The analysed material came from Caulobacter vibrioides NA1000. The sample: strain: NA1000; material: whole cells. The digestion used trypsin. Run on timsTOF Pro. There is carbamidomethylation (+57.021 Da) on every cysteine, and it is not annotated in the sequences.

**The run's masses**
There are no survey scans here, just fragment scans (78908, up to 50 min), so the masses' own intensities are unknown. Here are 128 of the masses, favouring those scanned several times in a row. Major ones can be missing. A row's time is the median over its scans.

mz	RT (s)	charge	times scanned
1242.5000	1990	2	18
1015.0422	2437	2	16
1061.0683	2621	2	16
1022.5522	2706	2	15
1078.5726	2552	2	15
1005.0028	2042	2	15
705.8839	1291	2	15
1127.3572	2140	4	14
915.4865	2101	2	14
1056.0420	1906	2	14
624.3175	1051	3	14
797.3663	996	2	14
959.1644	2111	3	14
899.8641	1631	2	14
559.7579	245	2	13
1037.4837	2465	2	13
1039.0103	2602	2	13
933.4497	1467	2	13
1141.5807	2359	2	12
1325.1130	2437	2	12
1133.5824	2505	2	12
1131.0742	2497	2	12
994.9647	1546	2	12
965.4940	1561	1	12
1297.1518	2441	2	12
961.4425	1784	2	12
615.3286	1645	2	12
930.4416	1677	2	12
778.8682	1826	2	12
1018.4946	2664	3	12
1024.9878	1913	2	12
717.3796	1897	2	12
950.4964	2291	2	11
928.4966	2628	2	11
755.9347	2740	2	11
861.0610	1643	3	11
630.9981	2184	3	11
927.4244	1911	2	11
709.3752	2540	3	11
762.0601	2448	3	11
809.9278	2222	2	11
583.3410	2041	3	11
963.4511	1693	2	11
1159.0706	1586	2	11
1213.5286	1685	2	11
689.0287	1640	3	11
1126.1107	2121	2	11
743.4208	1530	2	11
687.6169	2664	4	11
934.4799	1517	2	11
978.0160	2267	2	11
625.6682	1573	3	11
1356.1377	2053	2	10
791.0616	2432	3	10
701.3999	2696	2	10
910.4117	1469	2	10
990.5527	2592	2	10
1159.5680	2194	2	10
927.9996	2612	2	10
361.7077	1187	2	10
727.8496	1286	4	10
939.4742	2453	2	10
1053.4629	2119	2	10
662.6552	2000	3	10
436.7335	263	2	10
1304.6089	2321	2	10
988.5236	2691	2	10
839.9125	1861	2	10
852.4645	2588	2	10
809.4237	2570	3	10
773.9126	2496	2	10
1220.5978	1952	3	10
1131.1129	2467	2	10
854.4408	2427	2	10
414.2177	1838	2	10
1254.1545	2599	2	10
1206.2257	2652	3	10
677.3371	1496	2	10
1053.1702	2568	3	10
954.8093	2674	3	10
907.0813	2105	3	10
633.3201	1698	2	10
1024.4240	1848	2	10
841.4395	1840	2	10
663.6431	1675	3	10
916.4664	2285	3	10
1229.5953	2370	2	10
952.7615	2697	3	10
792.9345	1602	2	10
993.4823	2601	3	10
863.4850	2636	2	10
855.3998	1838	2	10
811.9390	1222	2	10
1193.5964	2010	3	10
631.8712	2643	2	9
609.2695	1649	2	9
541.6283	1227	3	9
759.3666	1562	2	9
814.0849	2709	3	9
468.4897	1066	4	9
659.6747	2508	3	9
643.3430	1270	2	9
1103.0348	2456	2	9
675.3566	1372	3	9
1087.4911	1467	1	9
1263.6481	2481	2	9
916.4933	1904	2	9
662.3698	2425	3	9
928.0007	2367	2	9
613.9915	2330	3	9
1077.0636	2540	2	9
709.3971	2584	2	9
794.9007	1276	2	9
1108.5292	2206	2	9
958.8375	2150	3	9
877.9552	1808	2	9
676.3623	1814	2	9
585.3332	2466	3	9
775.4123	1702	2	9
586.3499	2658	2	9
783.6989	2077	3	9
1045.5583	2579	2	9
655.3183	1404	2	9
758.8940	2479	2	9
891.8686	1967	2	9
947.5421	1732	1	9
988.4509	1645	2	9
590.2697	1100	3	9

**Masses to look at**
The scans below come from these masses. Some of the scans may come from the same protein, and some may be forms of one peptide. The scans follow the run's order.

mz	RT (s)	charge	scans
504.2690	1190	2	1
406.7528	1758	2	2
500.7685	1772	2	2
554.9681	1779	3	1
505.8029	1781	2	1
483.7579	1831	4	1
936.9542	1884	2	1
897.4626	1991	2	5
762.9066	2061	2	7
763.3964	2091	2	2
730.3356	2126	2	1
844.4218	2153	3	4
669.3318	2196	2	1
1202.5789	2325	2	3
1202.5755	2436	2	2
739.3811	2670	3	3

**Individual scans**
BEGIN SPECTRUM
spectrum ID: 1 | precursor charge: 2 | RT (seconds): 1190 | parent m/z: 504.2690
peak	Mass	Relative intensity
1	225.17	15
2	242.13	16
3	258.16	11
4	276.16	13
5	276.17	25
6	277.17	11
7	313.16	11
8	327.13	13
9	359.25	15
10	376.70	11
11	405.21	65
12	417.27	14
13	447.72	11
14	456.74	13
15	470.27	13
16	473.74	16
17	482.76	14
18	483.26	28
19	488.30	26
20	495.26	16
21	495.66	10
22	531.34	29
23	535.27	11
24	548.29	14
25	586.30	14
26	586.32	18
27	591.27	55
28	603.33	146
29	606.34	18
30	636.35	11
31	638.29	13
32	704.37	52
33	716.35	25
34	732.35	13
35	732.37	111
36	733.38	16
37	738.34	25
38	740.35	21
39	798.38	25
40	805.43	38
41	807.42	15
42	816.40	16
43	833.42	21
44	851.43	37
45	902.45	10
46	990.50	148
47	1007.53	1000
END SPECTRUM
Ions assigned:
276.17,y2
405.21,y3
591.27,y5
738.34,y6
851.43,y7
488.30,b4
603.33,b5
732.37,b6
833.42,b7
258.16,y2-H2O
586.30,b5-NH3
704.37,a6
495.26,p-H2O^2
1007.53,p
Proposed sequence: RLFADETR (prob. 99%)
From: N-succinylarginine dihydrolase 2 (astB2, Q9A7W1)

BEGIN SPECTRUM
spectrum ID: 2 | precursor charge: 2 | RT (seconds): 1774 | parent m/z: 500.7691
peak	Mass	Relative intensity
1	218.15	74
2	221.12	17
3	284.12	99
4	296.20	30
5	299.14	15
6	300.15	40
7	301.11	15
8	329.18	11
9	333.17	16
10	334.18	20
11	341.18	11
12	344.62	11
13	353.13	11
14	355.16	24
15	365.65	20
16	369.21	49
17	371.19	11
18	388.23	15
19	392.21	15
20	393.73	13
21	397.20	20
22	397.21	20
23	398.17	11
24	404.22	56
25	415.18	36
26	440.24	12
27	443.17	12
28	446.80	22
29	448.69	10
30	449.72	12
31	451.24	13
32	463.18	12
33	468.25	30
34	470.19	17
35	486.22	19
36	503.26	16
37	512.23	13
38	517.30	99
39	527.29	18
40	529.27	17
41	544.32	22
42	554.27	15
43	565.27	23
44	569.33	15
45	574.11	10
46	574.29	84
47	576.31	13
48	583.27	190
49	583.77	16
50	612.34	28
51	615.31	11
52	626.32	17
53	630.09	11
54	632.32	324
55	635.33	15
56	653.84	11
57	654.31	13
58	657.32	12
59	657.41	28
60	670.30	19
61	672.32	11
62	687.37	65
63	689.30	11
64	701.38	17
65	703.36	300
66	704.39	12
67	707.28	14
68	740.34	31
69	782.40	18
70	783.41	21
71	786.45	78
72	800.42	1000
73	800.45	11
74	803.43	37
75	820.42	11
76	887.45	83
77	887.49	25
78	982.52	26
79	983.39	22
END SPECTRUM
Ions assigned:
218.15,y2
333.17,y3
404.22,y4
517.30,y5
632.32,y6
703.36,y7
800.42,y8
887.45,y9
369.21,b4
782.40,y8-H2O
284.12,internal PAD
300.15,internal ADL
371.19,internal ADLA
397.21,internal PADL
415.18,internal DLAD
468.25,internal PADLA
583.27,internal PADLAD
Proposed sequence: LSPADLADAK (prob. 99%)
From: N-succinylarginine dihydrolase 2 (astB2, Q9A7W1)

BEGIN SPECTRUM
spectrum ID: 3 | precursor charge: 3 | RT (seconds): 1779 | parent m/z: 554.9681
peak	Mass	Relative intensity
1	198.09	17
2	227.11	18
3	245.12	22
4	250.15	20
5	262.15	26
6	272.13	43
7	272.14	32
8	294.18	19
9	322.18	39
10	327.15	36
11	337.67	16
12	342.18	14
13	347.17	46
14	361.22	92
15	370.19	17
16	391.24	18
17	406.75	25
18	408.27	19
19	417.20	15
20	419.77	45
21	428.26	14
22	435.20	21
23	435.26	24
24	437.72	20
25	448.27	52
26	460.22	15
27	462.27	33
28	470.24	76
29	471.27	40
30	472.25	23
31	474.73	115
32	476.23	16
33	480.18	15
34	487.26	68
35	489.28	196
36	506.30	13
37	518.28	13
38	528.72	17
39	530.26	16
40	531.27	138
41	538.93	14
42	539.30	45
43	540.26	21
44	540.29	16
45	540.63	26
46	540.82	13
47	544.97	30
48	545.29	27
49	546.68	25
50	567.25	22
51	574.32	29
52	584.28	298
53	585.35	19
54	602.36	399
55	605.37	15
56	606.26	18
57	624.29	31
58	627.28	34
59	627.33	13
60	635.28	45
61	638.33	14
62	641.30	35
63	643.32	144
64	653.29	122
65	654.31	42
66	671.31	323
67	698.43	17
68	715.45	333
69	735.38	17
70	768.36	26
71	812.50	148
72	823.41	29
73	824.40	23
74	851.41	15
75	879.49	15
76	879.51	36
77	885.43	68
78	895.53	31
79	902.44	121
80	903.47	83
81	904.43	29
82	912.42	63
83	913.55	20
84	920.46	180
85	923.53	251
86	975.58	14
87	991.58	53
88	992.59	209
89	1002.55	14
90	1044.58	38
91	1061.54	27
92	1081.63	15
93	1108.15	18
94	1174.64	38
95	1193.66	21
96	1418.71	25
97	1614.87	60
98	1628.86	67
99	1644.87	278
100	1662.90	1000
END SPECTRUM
Ions assigned:
262.15,y2
361.22,y3
489.28,y4
602.36,y5
715.45,y6
812.50,y7
406.75,y7^2
895.53,y8
448.27,y8^2
992.59,y9
1193.66,y11
272.14,b2
470.24,b4
584.28,b5
671.31,b6
768.36,b7
851.41,b8
474.73,b9^2
1061.54,b10
531.27,b10^2
1174.64,b11
245.12,y2-NH3
471.27,y4-H2O
472.25,y4-NH3
698.43,y6-NH3
227.11,b4-NH3^2
567.25,b5-NH3
653.29,b6-H2O
327.15,b6-H2O^2
417.20,b8-H2O^2
643.32,a6
823.41,a8
1662.90,p
294.18,internal T(-h2o)PL
391.24,internal PT(-h2o)PL
Proposed sequence: RDPTNSPT(-h2o)PLIQVSR (prob. 85%); something unlisted (prob. 15%)
From: TonB-dependent receptor (CC_3013, Q9A430)

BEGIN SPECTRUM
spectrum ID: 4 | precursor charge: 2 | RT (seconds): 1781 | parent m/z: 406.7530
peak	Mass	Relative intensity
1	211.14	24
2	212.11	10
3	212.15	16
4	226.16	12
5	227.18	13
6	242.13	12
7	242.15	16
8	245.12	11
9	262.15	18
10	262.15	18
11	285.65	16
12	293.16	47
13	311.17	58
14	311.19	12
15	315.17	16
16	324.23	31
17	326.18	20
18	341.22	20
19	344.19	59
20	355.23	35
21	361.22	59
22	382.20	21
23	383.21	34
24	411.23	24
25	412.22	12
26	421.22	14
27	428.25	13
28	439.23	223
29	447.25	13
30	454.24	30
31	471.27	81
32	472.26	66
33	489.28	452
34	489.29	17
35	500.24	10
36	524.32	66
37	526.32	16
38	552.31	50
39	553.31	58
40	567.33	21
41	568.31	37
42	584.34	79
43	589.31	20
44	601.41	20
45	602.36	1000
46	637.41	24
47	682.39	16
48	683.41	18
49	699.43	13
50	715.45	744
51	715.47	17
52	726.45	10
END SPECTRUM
Against scan 3, this peptide measures about 850.39 Da lighter. The peaks in common include scan 3's y2, y3, y4, y5 and y6.
Ions assigned:
262.15,y2
361.22,y3
489.28,y4
602.36,y5
715.45,y6
211.14,b2
324.23,b3
245.12,y2-NH3
344.19,y3-NH3
471.27,y4-H2O
472.26,y4-NH3
227.18,internal LI
242.15,internal IQ
315.17,internal QVS
341.22,internal IQV
355.23,internal LIQ
Proposed sequence: PLIQVSR (prob. 90%); PLLQVSR (prob. 5%)
The sequence fits with Ile and with Leu.
From: TonB-dependent receptor (CC_3013, Q9A430)

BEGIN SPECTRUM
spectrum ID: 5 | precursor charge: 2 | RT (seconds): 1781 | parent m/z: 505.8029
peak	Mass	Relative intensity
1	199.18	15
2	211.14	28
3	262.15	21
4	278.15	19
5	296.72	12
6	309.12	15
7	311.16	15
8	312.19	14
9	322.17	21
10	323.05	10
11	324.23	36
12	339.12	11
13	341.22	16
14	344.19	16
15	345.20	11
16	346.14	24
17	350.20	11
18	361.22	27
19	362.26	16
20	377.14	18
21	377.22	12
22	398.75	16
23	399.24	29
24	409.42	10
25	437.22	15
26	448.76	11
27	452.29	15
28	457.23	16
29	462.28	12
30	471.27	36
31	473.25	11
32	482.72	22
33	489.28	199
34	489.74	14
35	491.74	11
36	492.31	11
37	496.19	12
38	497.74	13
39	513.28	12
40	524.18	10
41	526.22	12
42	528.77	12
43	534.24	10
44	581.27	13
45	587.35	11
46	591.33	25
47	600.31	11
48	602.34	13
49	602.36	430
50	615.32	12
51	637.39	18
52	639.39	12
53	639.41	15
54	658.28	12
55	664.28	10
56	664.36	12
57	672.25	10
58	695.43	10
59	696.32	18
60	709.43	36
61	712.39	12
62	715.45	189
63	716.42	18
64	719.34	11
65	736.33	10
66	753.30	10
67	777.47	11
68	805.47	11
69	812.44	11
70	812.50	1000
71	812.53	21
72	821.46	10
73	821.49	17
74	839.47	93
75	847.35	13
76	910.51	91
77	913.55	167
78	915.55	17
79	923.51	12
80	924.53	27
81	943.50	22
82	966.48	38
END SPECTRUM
Relative to scan 4, the neutral mass is about 198.10 Da heavier. Shared peaks include that scan's y2, y3, y4, y5 and y6.
Ions assigned:
262.15,y2
361.22,y3
489.28,y4
602.36,y5
715.45,y6
812.50,y7
913.55,y8
344.19,y3-NH3
471.27,y4-H2O
448.76,y8-NH3^2
278.15,b3-H2O
211.14,internal PL
324.23,internal PLI
341.22,internal IQV
452.29,internal PLIQ
Proposed sequence: PTPLIQVSR (prob. 99%)
From: TonB-dependent receptor (CC_3013, Q9A430)

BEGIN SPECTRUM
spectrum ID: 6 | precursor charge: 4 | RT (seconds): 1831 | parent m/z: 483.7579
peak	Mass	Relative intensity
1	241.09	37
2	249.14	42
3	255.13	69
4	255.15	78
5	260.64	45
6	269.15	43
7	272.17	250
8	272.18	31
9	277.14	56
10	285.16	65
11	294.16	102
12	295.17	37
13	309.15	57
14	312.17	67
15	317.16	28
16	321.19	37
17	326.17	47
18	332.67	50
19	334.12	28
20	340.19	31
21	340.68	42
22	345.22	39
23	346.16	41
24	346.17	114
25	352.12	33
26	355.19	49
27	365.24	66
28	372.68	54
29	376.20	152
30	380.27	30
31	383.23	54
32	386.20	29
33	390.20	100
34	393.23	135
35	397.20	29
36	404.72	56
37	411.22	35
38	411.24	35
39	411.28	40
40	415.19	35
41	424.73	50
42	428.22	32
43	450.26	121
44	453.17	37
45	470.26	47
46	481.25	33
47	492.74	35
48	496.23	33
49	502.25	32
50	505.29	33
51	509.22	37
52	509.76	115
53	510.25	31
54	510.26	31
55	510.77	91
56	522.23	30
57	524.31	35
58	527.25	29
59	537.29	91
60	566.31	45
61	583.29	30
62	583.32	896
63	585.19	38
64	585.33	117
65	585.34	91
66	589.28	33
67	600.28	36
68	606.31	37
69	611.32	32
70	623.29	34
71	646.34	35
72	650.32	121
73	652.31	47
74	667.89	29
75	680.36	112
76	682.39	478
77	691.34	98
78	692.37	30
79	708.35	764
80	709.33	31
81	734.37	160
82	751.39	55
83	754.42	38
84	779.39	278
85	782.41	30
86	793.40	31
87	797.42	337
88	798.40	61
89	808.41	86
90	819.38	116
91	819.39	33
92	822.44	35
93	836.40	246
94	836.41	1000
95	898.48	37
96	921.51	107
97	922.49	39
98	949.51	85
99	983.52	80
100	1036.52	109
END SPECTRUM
Ions assigned:
272.17,y2
583.32,y5
682.39,y6
797.42,y7
983.52,y9
294.16,b2
393.23,b3
450.26,b4
537.29,b5
269.15,b5^2
326.17,b6^2
708.35,b7
779.39,b8
390.20,b8^2
836.41,b9
1036.52,b11
255.15,y2-NH3
277.14,b2-NH3
376.20,b3-NH3
317.16,b6-H2O^2
691.34,b7-NH3
346.17,b7-NH3^2
819.38,b9-NH3
509.76,b11-H2O^2
510.26,b11-NH3^2
365.24,a3
751.39,a8
808.41,a9
411.22,internal VDT(-h2o)I
Proposed sequence: RHVGSNGAGLSVDVDT(-h2o)IPR (prob. 55%); RHVGSNGAGLSVDVD(-h2o)TIPR (prob. 30%)
Localization is not certain.
From: TonB-dependent receptor (CC_3013, Q9A430)

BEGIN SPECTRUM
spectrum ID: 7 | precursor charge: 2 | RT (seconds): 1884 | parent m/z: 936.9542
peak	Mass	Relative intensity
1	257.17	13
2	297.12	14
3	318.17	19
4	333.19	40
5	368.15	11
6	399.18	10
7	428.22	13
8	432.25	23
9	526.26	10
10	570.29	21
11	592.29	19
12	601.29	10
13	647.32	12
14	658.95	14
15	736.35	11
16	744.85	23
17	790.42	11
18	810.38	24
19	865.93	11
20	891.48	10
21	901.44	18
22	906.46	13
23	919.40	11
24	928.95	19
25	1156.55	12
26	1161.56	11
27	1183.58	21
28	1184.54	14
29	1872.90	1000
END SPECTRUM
Ions assigned:
333.19,y3
432.25,y4
592.29,y5
790.42,y7
1156.55,y10
744.85,y14^2
901.44,y17^2
570.29,b7
736.35,y14-NH3^2
1872.90,p
Proposed sequence: AAIEGGAFHNDVVCVGTR (prob. 90%)
From: N-succinylarginine dihydrolase 2 (astB2, Q9A7W1)

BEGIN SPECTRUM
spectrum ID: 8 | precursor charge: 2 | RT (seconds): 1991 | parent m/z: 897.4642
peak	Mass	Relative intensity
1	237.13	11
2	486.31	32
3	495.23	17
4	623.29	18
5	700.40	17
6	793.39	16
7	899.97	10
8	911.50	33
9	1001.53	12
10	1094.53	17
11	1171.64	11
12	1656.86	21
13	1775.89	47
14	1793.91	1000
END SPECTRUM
Ions assigned:
486.31,y4
700.40,y6
1001.53,y9
1171.64,y11
1656.86,y17
237.13,b2
495.23,b5
623.29,b7
793.39,b9
1094.53,b12
1793.91,p
Proposed sequence: HVGSNGAGLSVDVDTIPR (prob. 90%)
From: TonB-dependent receptor (CC_3013, Q9A430)

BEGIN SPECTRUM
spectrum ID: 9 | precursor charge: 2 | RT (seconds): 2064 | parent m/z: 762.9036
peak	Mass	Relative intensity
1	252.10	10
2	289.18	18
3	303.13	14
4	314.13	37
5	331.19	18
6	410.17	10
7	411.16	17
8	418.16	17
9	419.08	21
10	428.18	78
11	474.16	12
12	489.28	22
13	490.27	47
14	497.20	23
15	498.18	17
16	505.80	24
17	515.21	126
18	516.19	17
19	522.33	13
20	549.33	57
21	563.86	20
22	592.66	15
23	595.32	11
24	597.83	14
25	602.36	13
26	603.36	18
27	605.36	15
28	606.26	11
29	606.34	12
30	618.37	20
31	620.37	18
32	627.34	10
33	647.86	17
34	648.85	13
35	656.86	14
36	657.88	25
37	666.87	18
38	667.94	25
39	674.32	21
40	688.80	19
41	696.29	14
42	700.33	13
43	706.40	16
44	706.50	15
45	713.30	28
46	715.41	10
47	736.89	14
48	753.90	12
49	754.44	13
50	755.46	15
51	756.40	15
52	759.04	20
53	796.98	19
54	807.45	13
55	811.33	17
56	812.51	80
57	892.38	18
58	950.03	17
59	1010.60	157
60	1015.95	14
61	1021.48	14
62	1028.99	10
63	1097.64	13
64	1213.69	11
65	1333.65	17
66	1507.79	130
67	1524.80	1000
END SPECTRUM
Relative to scan 5, the neutral mass is about 514.20 Da heavier. Recurring here: that scan's y4, y5 and y7.
Ions assigned:
489.28,y4
602.36,y5
812.51,y7
1010.60,y9
505.80,y9^2
1097.64,y10
549.33,y10^2
606.34,y11^2
656.86,y12^2
314.13,b3
428.18,b4
515.21,b5
713.30,b7
597.83,y11-NH3^2
647.86,y12-H2O^2
410.17,b4-H2O
411.16,b4-NH3
497.20,b5-H2O
498.18,b5-NH3
696.29,b7-NH3
1333.65,b13-NH3
753.90,p-H2O^2
1524.80,p
522.33,internal PTPLI
Proposed sequence: DPTNSPTPLIQVSR (prob. 99%)
From: TonB-dependent receptor (CC_3013, Q9A430)

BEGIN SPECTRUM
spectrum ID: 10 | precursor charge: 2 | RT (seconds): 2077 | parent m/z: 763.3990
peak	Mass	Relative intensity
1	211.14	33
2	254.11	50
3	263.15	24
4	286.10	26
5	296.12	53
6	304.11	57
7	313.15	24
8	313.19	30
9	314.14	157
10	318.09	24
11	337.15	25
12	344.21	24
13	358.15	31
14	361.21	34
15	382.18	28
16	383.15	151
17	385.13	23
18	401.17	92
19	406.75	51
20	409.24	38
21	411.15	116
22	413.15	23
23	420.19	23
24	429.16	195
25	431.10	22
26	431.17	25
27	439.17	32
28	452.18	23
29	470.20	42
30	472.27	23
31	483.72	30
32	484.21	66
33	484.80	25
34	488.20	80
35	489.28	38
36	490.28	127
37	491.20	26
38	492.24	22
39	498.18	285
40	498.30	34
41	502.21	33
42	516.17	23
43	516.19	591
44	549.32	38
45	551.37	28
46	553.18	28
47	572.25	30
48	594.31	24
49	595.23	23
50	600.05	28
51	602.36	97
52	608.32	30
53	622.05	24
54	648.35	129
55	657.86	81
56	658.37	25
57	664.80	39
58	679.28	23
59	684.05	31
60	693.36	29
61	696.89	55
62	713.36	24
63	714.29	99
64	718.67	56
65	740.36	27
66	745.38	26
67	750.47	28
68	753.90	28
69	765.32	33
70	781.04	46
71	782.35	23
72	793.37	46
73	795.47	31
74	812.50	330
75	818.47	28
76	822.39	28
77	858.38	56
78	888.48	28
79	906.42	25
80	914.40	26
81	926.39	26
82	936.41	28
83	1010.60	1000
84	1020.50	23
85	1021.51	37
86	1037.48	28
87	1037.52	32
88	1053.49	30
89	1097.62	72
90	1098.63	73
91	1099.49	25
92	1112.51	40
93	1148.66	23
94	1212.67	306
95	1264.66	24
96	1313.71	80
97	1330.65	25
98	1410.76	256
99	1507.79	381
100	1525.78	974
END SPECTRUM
Against scan 9, this peptide measures about 0.99 Da heavier. Recurring here: that scan's b3, y4, y5, y7, y9, y10 and y10^2. Shifted by that mass: scan 9's b4 to 429.16, b5 to 516.19, b7 to 714.29.
Ions assigned:
489.28,y4
602.36,y5
812.50,y7
406.75,y7^2
1010.60,y9
1097.62,y10
549.32,y10^2
1212.67,y11
1313.71,y12
1410.76,y13
314.14,b3
429.16,b4
516.19,b5
714.29,b7
1037.52,b10
795.47,y7-NH3
648.35,y12-H2O^2
696.89,y13-H2O^2
296.12,b3-H2O
411.15,b4-H2O
498.18,b5-H2O
595.23,b6-H2O
906.42,b9-H2O
1020.50,b10-NH3
401.17,a4
1525.78,p
211.14,internal PL
286.10,internal TN(deam)S-H2O
304.11,internal TN(deam)S
409.24,internal PTPL
Proposed sequence: DPTN(deam)SPTPLIQVSR (prob. 99%)
From: TonB-dependent receptor (CC_3013, Q9A430)

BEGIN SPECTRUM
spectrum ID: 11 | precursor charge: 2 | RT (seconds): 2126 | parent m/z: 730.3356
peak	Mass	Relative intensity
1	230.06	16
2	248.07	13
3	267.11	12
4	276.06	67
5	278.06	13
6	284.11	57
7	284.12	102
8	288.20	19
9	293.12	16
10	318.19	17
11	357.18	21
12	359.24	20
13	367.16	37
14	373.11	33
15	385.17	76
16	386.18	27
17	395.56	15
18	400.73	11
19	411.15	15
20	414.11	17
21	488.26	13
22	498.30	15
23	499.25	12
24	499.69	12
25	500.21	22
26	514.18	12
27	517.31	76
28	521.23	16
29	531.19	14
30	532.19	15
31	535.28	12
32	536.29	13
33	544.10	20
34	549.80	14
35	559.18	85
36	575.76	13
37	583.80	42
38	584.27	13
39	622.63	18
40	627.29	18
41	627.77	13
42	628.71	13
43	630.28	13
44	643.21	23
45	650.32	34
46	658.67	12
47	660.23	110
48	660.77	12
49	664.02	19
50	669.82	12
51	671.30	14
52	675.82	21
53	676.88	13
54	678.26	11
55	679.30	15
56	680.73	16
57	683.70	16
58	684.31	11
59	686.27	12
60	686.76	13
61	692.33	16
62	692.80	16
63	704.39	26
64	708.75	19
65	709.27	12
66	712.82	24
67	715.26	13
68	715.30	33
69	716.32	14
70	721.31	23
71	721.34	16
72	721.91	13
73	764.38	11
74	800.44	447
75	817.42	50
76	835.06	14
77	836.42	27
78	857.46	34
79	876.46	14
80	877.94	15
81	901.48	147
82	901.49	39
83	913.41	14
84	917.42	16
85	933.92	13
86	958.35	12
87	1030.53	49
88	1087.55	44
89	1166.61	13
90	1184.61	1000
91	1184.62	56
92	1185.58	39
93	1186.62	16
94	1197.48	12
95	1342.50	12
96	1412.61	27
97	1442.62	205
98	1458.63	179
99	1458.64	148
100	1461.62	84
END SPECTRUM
Ions assigned:
288.20,y2
359.24,y3
517.31,y5
800.44,y7
400.73,y7^2
901.49,y8
1030.53,y9
1087.55,y10
1184.61,y11
650.32,y12^2
559.18,b5
660.23,b6
583.80,y11-H2O^2
248.07,a2
531.19,a5
284.12,internal PGE
385.17,internal PGET
Proposed sequence: CDPGETPWGTALR (prob. 99%)
From: CoA pyrophosphatase (CCNA_00412, A0A0H3C5T9)

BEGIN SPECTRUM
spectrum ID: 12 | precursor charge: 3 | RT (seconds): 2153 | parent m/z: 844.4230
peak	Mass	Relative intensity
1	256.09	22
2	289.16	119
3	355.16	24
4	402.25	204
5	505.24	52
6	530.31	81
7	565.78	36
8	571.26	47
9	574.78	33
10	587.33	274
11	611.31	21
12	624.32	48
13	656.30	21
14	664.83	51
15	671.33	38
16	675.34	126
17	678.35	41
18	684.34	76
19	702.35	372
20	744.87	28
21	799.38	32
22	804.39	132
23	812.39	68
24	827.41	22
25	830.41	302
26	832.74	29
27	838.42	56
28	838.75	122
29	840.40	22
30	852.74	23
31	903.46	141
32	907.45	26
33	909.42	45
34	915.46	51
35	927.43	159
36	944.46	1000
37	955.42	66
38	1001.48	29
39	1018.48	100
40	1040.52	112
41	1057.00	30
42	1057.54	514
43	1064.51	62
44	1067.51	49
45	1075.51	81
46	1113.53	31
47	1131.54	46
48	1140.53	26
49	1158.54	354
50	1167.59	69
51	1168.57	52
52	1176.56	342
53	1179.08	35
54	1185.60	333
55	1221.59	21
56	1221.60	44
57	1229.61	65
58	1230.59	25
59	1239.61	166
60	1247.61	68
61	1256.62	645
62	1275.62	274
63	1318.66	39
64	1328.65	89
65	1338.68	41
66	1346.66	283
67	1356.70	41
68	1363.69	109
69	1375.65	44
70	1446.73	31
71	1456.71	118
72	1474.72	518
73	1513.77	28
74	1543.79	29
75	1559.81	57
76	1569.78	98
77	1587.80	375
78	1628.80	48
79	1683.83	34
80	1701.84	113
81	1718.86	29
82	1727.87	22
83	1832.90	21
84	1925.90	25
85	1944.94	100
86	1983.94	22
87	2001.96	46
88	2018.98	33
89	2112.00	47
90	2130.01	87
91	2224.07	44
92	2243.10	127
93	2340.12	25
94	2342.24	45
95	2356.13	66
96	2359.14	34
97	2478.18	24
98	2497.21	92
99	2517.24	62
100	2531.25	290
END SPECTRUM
Ions assigned:
289.16,y2
402.25,y3
530.31,y4
587.33,y5
702.35,y6
830.41,y7
944.46,y8
1057.54,y9
1185.60,y10
678.35,y12^2
1513.77,y14
1628.80,y15
1727.87,y16
505.24,b4
675.34,b6
804.39,b7
903.46,b8
1018.48,b9
1075.51,b10
1176.56,b11
1275.62,b12
1346.66,b13
1474.72,b14
1587.80,b15
1701.84,b16
915.46,b17^2
1944.94,b18
2001.96,b19
1001.48,b19^2
2130.01,b20
2243.10,b21
1179.08,b22^2
684.34,y6-H2O
927.43,y8-NH3
1040.52,y9-NH3
1167.59,y10-H2O
1168.57,y10-NH3
1239.61,y11-NH3
1338.68,y12-NH3
1158.54,b11-H2O
1328.65,b13-H2O
664.83,b13-H2O^2
1456.71,b14-H2O
1569.78,b15-H2O
1683.83,b16-H2O
1983.94,b19-H2O
2112.00,b20-H2O
1057.00,b20-NH3^2
1113.53,b21-NH3^2
2340.12,b22-NH3
1318.66,a13
1446.73,a14
1559.81,a15
838.42,p-H2O^3
838.75,p-NH3^3
2531.25,p
Proposed sequence: KNFDGLEVDGTVAQINQDGQLNR (prob. 99%)
From: TonB-dependent receptor (CC_3013, Q9A430)

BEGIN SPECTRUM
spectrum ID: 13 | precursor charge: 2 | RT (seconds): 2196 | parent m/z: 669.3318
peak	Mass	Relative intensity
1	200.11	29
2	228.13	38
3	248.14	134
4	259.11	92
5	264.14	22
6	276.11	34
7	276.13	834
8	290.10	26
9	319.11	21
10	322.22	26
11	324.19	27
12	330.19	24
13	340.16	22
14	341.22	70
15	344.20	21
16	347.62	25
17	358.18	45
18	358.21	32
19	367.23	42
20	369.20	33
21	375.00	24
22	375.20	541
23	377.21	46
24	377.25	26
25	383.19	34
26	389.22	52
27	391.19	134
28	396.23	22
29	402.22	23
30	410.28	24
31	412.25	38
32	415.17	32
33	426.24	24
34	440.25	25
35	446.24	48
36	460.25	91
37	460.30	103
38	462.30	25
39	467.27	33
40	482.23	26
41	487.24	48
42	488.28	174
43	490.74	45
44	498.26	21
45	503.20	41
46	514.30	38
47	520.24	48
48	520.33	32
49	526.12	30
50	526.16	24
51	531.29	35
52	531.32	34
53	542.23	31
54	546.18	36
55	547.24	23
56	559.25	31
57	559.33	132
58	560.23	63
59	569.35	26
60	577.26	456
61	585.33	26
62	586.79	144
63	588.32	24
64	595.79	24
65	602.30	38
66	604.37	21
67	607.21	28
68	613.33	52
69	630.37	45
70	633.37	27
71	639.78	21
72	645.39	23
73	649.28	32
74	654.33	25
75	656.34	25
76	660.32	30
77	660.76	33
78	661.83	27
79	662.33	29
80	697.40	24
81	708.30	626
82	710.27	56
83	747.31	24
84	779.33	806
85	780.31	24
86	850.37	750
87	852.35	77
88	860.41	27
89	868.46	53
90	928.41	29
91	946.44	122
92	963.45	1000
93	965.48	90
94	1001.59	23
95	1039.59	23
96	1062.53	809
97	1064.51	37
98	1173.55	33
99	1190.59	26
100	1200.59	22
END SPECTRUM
Ions assigned:
391.19,y3
520.24,y4
577.26,y5
708.30,y6
779.33,y7
850.37,y8
963.45,y9
482.23,y9^2
1062.53,y10
1190.59,y11
595.79,y11^2
276.13,b2
375.20,b3
488.28,b4
559.33,b5
630.37,b6
559.25,y5-H2O
560.23,y5-NH3
946.44,y9-NH3
1173.55,y11-NH3
586.79,y11-H2O^2
259.11,b2-NH3
358.18,b3-NH3
613.33,b6-NH3
248.14,a2
660.32,p-H2O^2
228.13,internal QV
341.22,internal QVL
Proposed sequence: FQVLAAMGETDR (prob. 99%)
From: Magnesium transporter MgtE (CCNA_02256, A0A0H3CA80)

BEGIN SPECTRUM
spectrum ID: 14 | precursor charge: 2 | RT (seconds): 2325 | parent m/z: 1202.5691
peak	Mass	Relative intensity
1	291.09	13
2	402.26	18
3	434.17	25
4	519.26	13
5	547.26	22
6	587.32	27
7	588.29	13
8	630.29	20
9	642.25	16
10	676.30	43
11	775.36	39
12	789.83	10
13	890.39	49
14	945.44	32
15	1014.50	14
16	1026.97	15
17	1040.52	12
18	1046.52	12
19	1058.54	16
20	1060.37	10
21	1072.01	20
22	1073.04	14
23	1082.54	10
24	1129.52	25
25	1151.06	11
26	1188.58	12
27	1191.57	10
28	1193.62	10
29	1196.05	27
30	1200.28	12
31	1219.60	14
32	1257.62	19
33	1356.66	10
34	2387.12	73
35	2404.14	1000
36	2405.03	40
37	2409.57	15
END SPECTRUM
Ions assigned:
587.32,y5
945.44,y8
1058.54,y9
1257.62,y11
1356.66,y12
1014.50,y19^2
1072.01,y20^2
434.17,b4
547.26,b5
676.30,b6
775.36,b7
890.39,b8
1040.52,y9-H2O
1129.52,b11-H2O
2404.14,p
Proposed sequence: NFDGLEVDGTVAQIN(deam)QDGQLNR (prob. 55%); NFDGLEVDGTVAQINQ(deam)DGQLNR (prob. 35%)
Localization is not certain.
From: TonB-dependent receptor (CC_3013, Q9A430)

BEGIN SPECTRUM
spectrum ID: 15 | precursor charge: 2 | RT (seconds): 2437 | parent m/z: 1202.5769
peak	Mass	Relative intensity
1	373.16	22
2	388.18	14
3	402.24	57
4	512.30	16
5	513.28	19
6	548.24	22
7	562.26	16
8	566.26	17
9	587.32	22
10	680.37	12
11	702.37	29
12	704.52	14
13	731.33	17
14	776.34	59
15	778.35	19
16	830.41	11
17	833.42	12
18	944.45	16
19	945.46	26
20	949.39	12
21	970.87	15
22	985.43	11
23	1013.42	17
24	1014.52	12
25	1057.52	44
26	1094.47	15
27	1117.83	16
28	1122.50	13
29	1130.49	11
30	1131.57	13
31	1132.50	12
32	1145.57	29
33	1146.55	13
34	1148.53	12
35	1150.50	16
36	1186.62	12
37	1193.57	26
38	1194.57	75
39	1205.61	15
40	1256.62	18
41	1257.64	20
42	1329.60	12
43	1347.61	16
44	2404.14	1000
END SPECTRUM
Relative to scan 12, this peptide measures about 127.11 Da lighter. Recurring here: scan 12's y3, y5, y6, y7, y8 and y9. Moved by the same mass: scan 12's b6 to 548.24 (b5 here), b8 to 776.34 (b7 here), b12 to 1148.53 (b11 here), b14 to 1347.61 (b13 here).
Ions assigned:
402.24,y3
587.32,y5
702.37,y6
830.41,y7
944.45,y8
1057.52,y9
1256.62,y11
548.24,b5
776.34,b7
1148.53,b11
1347.61,b13
513.28,y4-NH3
1130.49,b11-H2O
1329.60,b13-H2O
1193.57,p-H2O^2
2404.14,p
Proposed sequence: N(deam)FDGLEVDGTVAQINQDGQLNR (prob. 85%); something unlisted (prob. 15%)
From: TonB-dependent receptor (CC_3013, Q9A430)

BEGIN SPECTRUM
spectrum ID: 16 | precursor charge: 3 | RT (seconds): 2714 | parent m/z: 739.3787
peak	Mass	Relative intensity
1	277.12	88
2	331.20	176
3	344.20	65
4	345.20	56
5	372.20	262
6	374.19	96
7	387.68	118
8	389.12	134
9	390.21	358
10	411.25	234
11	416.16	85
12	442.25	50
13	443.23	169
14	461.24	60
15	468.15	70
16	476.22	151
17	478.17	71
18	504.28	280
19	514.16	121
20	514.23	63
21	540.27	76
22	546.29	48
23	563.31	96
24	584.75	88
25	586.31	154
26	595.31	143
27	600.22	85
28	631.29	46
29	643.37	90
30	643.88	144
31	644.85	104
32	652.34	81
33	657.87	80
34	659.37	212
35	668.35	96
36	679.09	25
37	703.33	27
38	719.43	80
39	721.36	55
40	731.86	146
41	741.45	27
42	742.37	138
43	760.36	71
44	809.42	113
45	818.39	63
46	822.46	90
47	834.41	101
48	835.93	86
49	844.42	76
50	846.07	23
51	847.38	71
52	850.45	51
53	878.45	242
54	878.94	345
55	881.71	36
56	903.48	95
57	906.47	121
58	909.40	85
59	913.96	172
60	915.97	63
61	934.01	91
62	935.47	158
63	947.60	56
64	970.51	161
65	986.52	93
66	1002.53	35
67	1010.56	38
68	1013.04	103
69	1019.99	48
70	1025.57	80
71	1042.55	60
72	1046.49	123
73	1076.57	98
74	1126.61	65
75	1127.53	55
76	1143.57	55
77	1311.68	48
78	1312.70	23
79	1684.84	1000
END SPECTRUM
Ions assigned:
411.25,y3
563.31,y10^2
1311.68,y11
1684.84,y14
878.45,y15^2
913.96,y16^2
970.51,y17^2
277.12,b2
390.21,b3
461.24,b4
850.45,y7-H2O
721.36,y12-NH3^2
834.41,y14-NH3^2
372.20,b3-H2O
443.23,b4-H2O
878.94,y15^2 M+1
Proposed sequence: EFLAAPEFWTVGQTIDHVR (prob. 90%)
From: Magnesium transporter MgtE (CCNA_02256, A0A0H3CA80)

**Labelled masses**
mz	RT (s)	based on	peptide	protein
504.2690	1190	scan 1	RLFADETR	astB2
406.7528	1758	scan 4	PLIQVSR	TonB-dependent receptor (Q9A430)
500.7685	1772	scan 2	LSPADLADAK	astB2
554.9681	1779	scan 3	RDPTNSPT(-h2o)PLIQVSR	TonB-dependent receptor (Q9A430)
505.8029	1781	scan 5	PTPLIQVSR	TonB-dependent receptor (Q9A430)
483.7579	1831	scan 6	RHVGSNGAGLSVDVDT(-h2o)IPR (site uncertain)	TonB-dependent receptor (Q9A430)
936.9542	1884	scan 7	AAIEGGAFHNDVVCVGTR	astB2
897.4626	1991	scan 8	HVGSNGAGLSVDVDTIPR	TonB-dependent receptor (Q9A430)
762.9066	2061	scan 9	DPTNSPTPLIQVSR	TonB-dependent receptor (Q9A430)
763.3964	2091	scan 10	DPTN(deam)SPTPLIQVSR	TonB-dependent receptor (Q9A430)
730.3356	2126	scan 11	CDPGETPWGTALR	CoA pyrophosphatase (A0A0H3C5T9)
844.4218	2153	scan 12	KNFDGLEVDGTVAQINQDGQLNR	TonB-dependent receptor (Q9A430)
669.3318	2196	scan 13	FQVLAAMGETDR	Magnesium transporter MgtE (A0A0H3CA80)
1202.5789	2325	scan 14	NFDGLEVDGTVAQIN(deam)QDGQLNR (site uncertain)	TonB-dependent receptor (Q9A430)
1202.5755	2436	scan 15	N(deam)FDGLEVDGTVAQINQDGQLNR	TonB-dependent receptor (Q9A430)
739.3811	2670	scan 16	EFLAAPEFWTVGQTIDHVR	Magnesium transporter MgtE (A0A0H3CA80)

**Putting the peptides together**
- Scans 1, 2 and 7: 3 peptides of N-succinylarginine dihydrolase 2 (astB2, Q9A7W1). These scans cover residues 152-159, 238-255 and 408-417 of its 446 residues.
- Scans 3, 4, 5, 6, 8, 9, 10, 12, 14 and 15: 8 peptides of TonB-dependent receptor (CC_3013, Q9A430). These scans cover residues 65-79, 140-158 and 190-212 of its 1105 residues.
- Scans 13 and 16: 2 peptides of Magnesium transporter MgtE (CCNA_02256, A0A0H3CA80). These scans cover residues 148-159 and 180-198 of its 489 residues.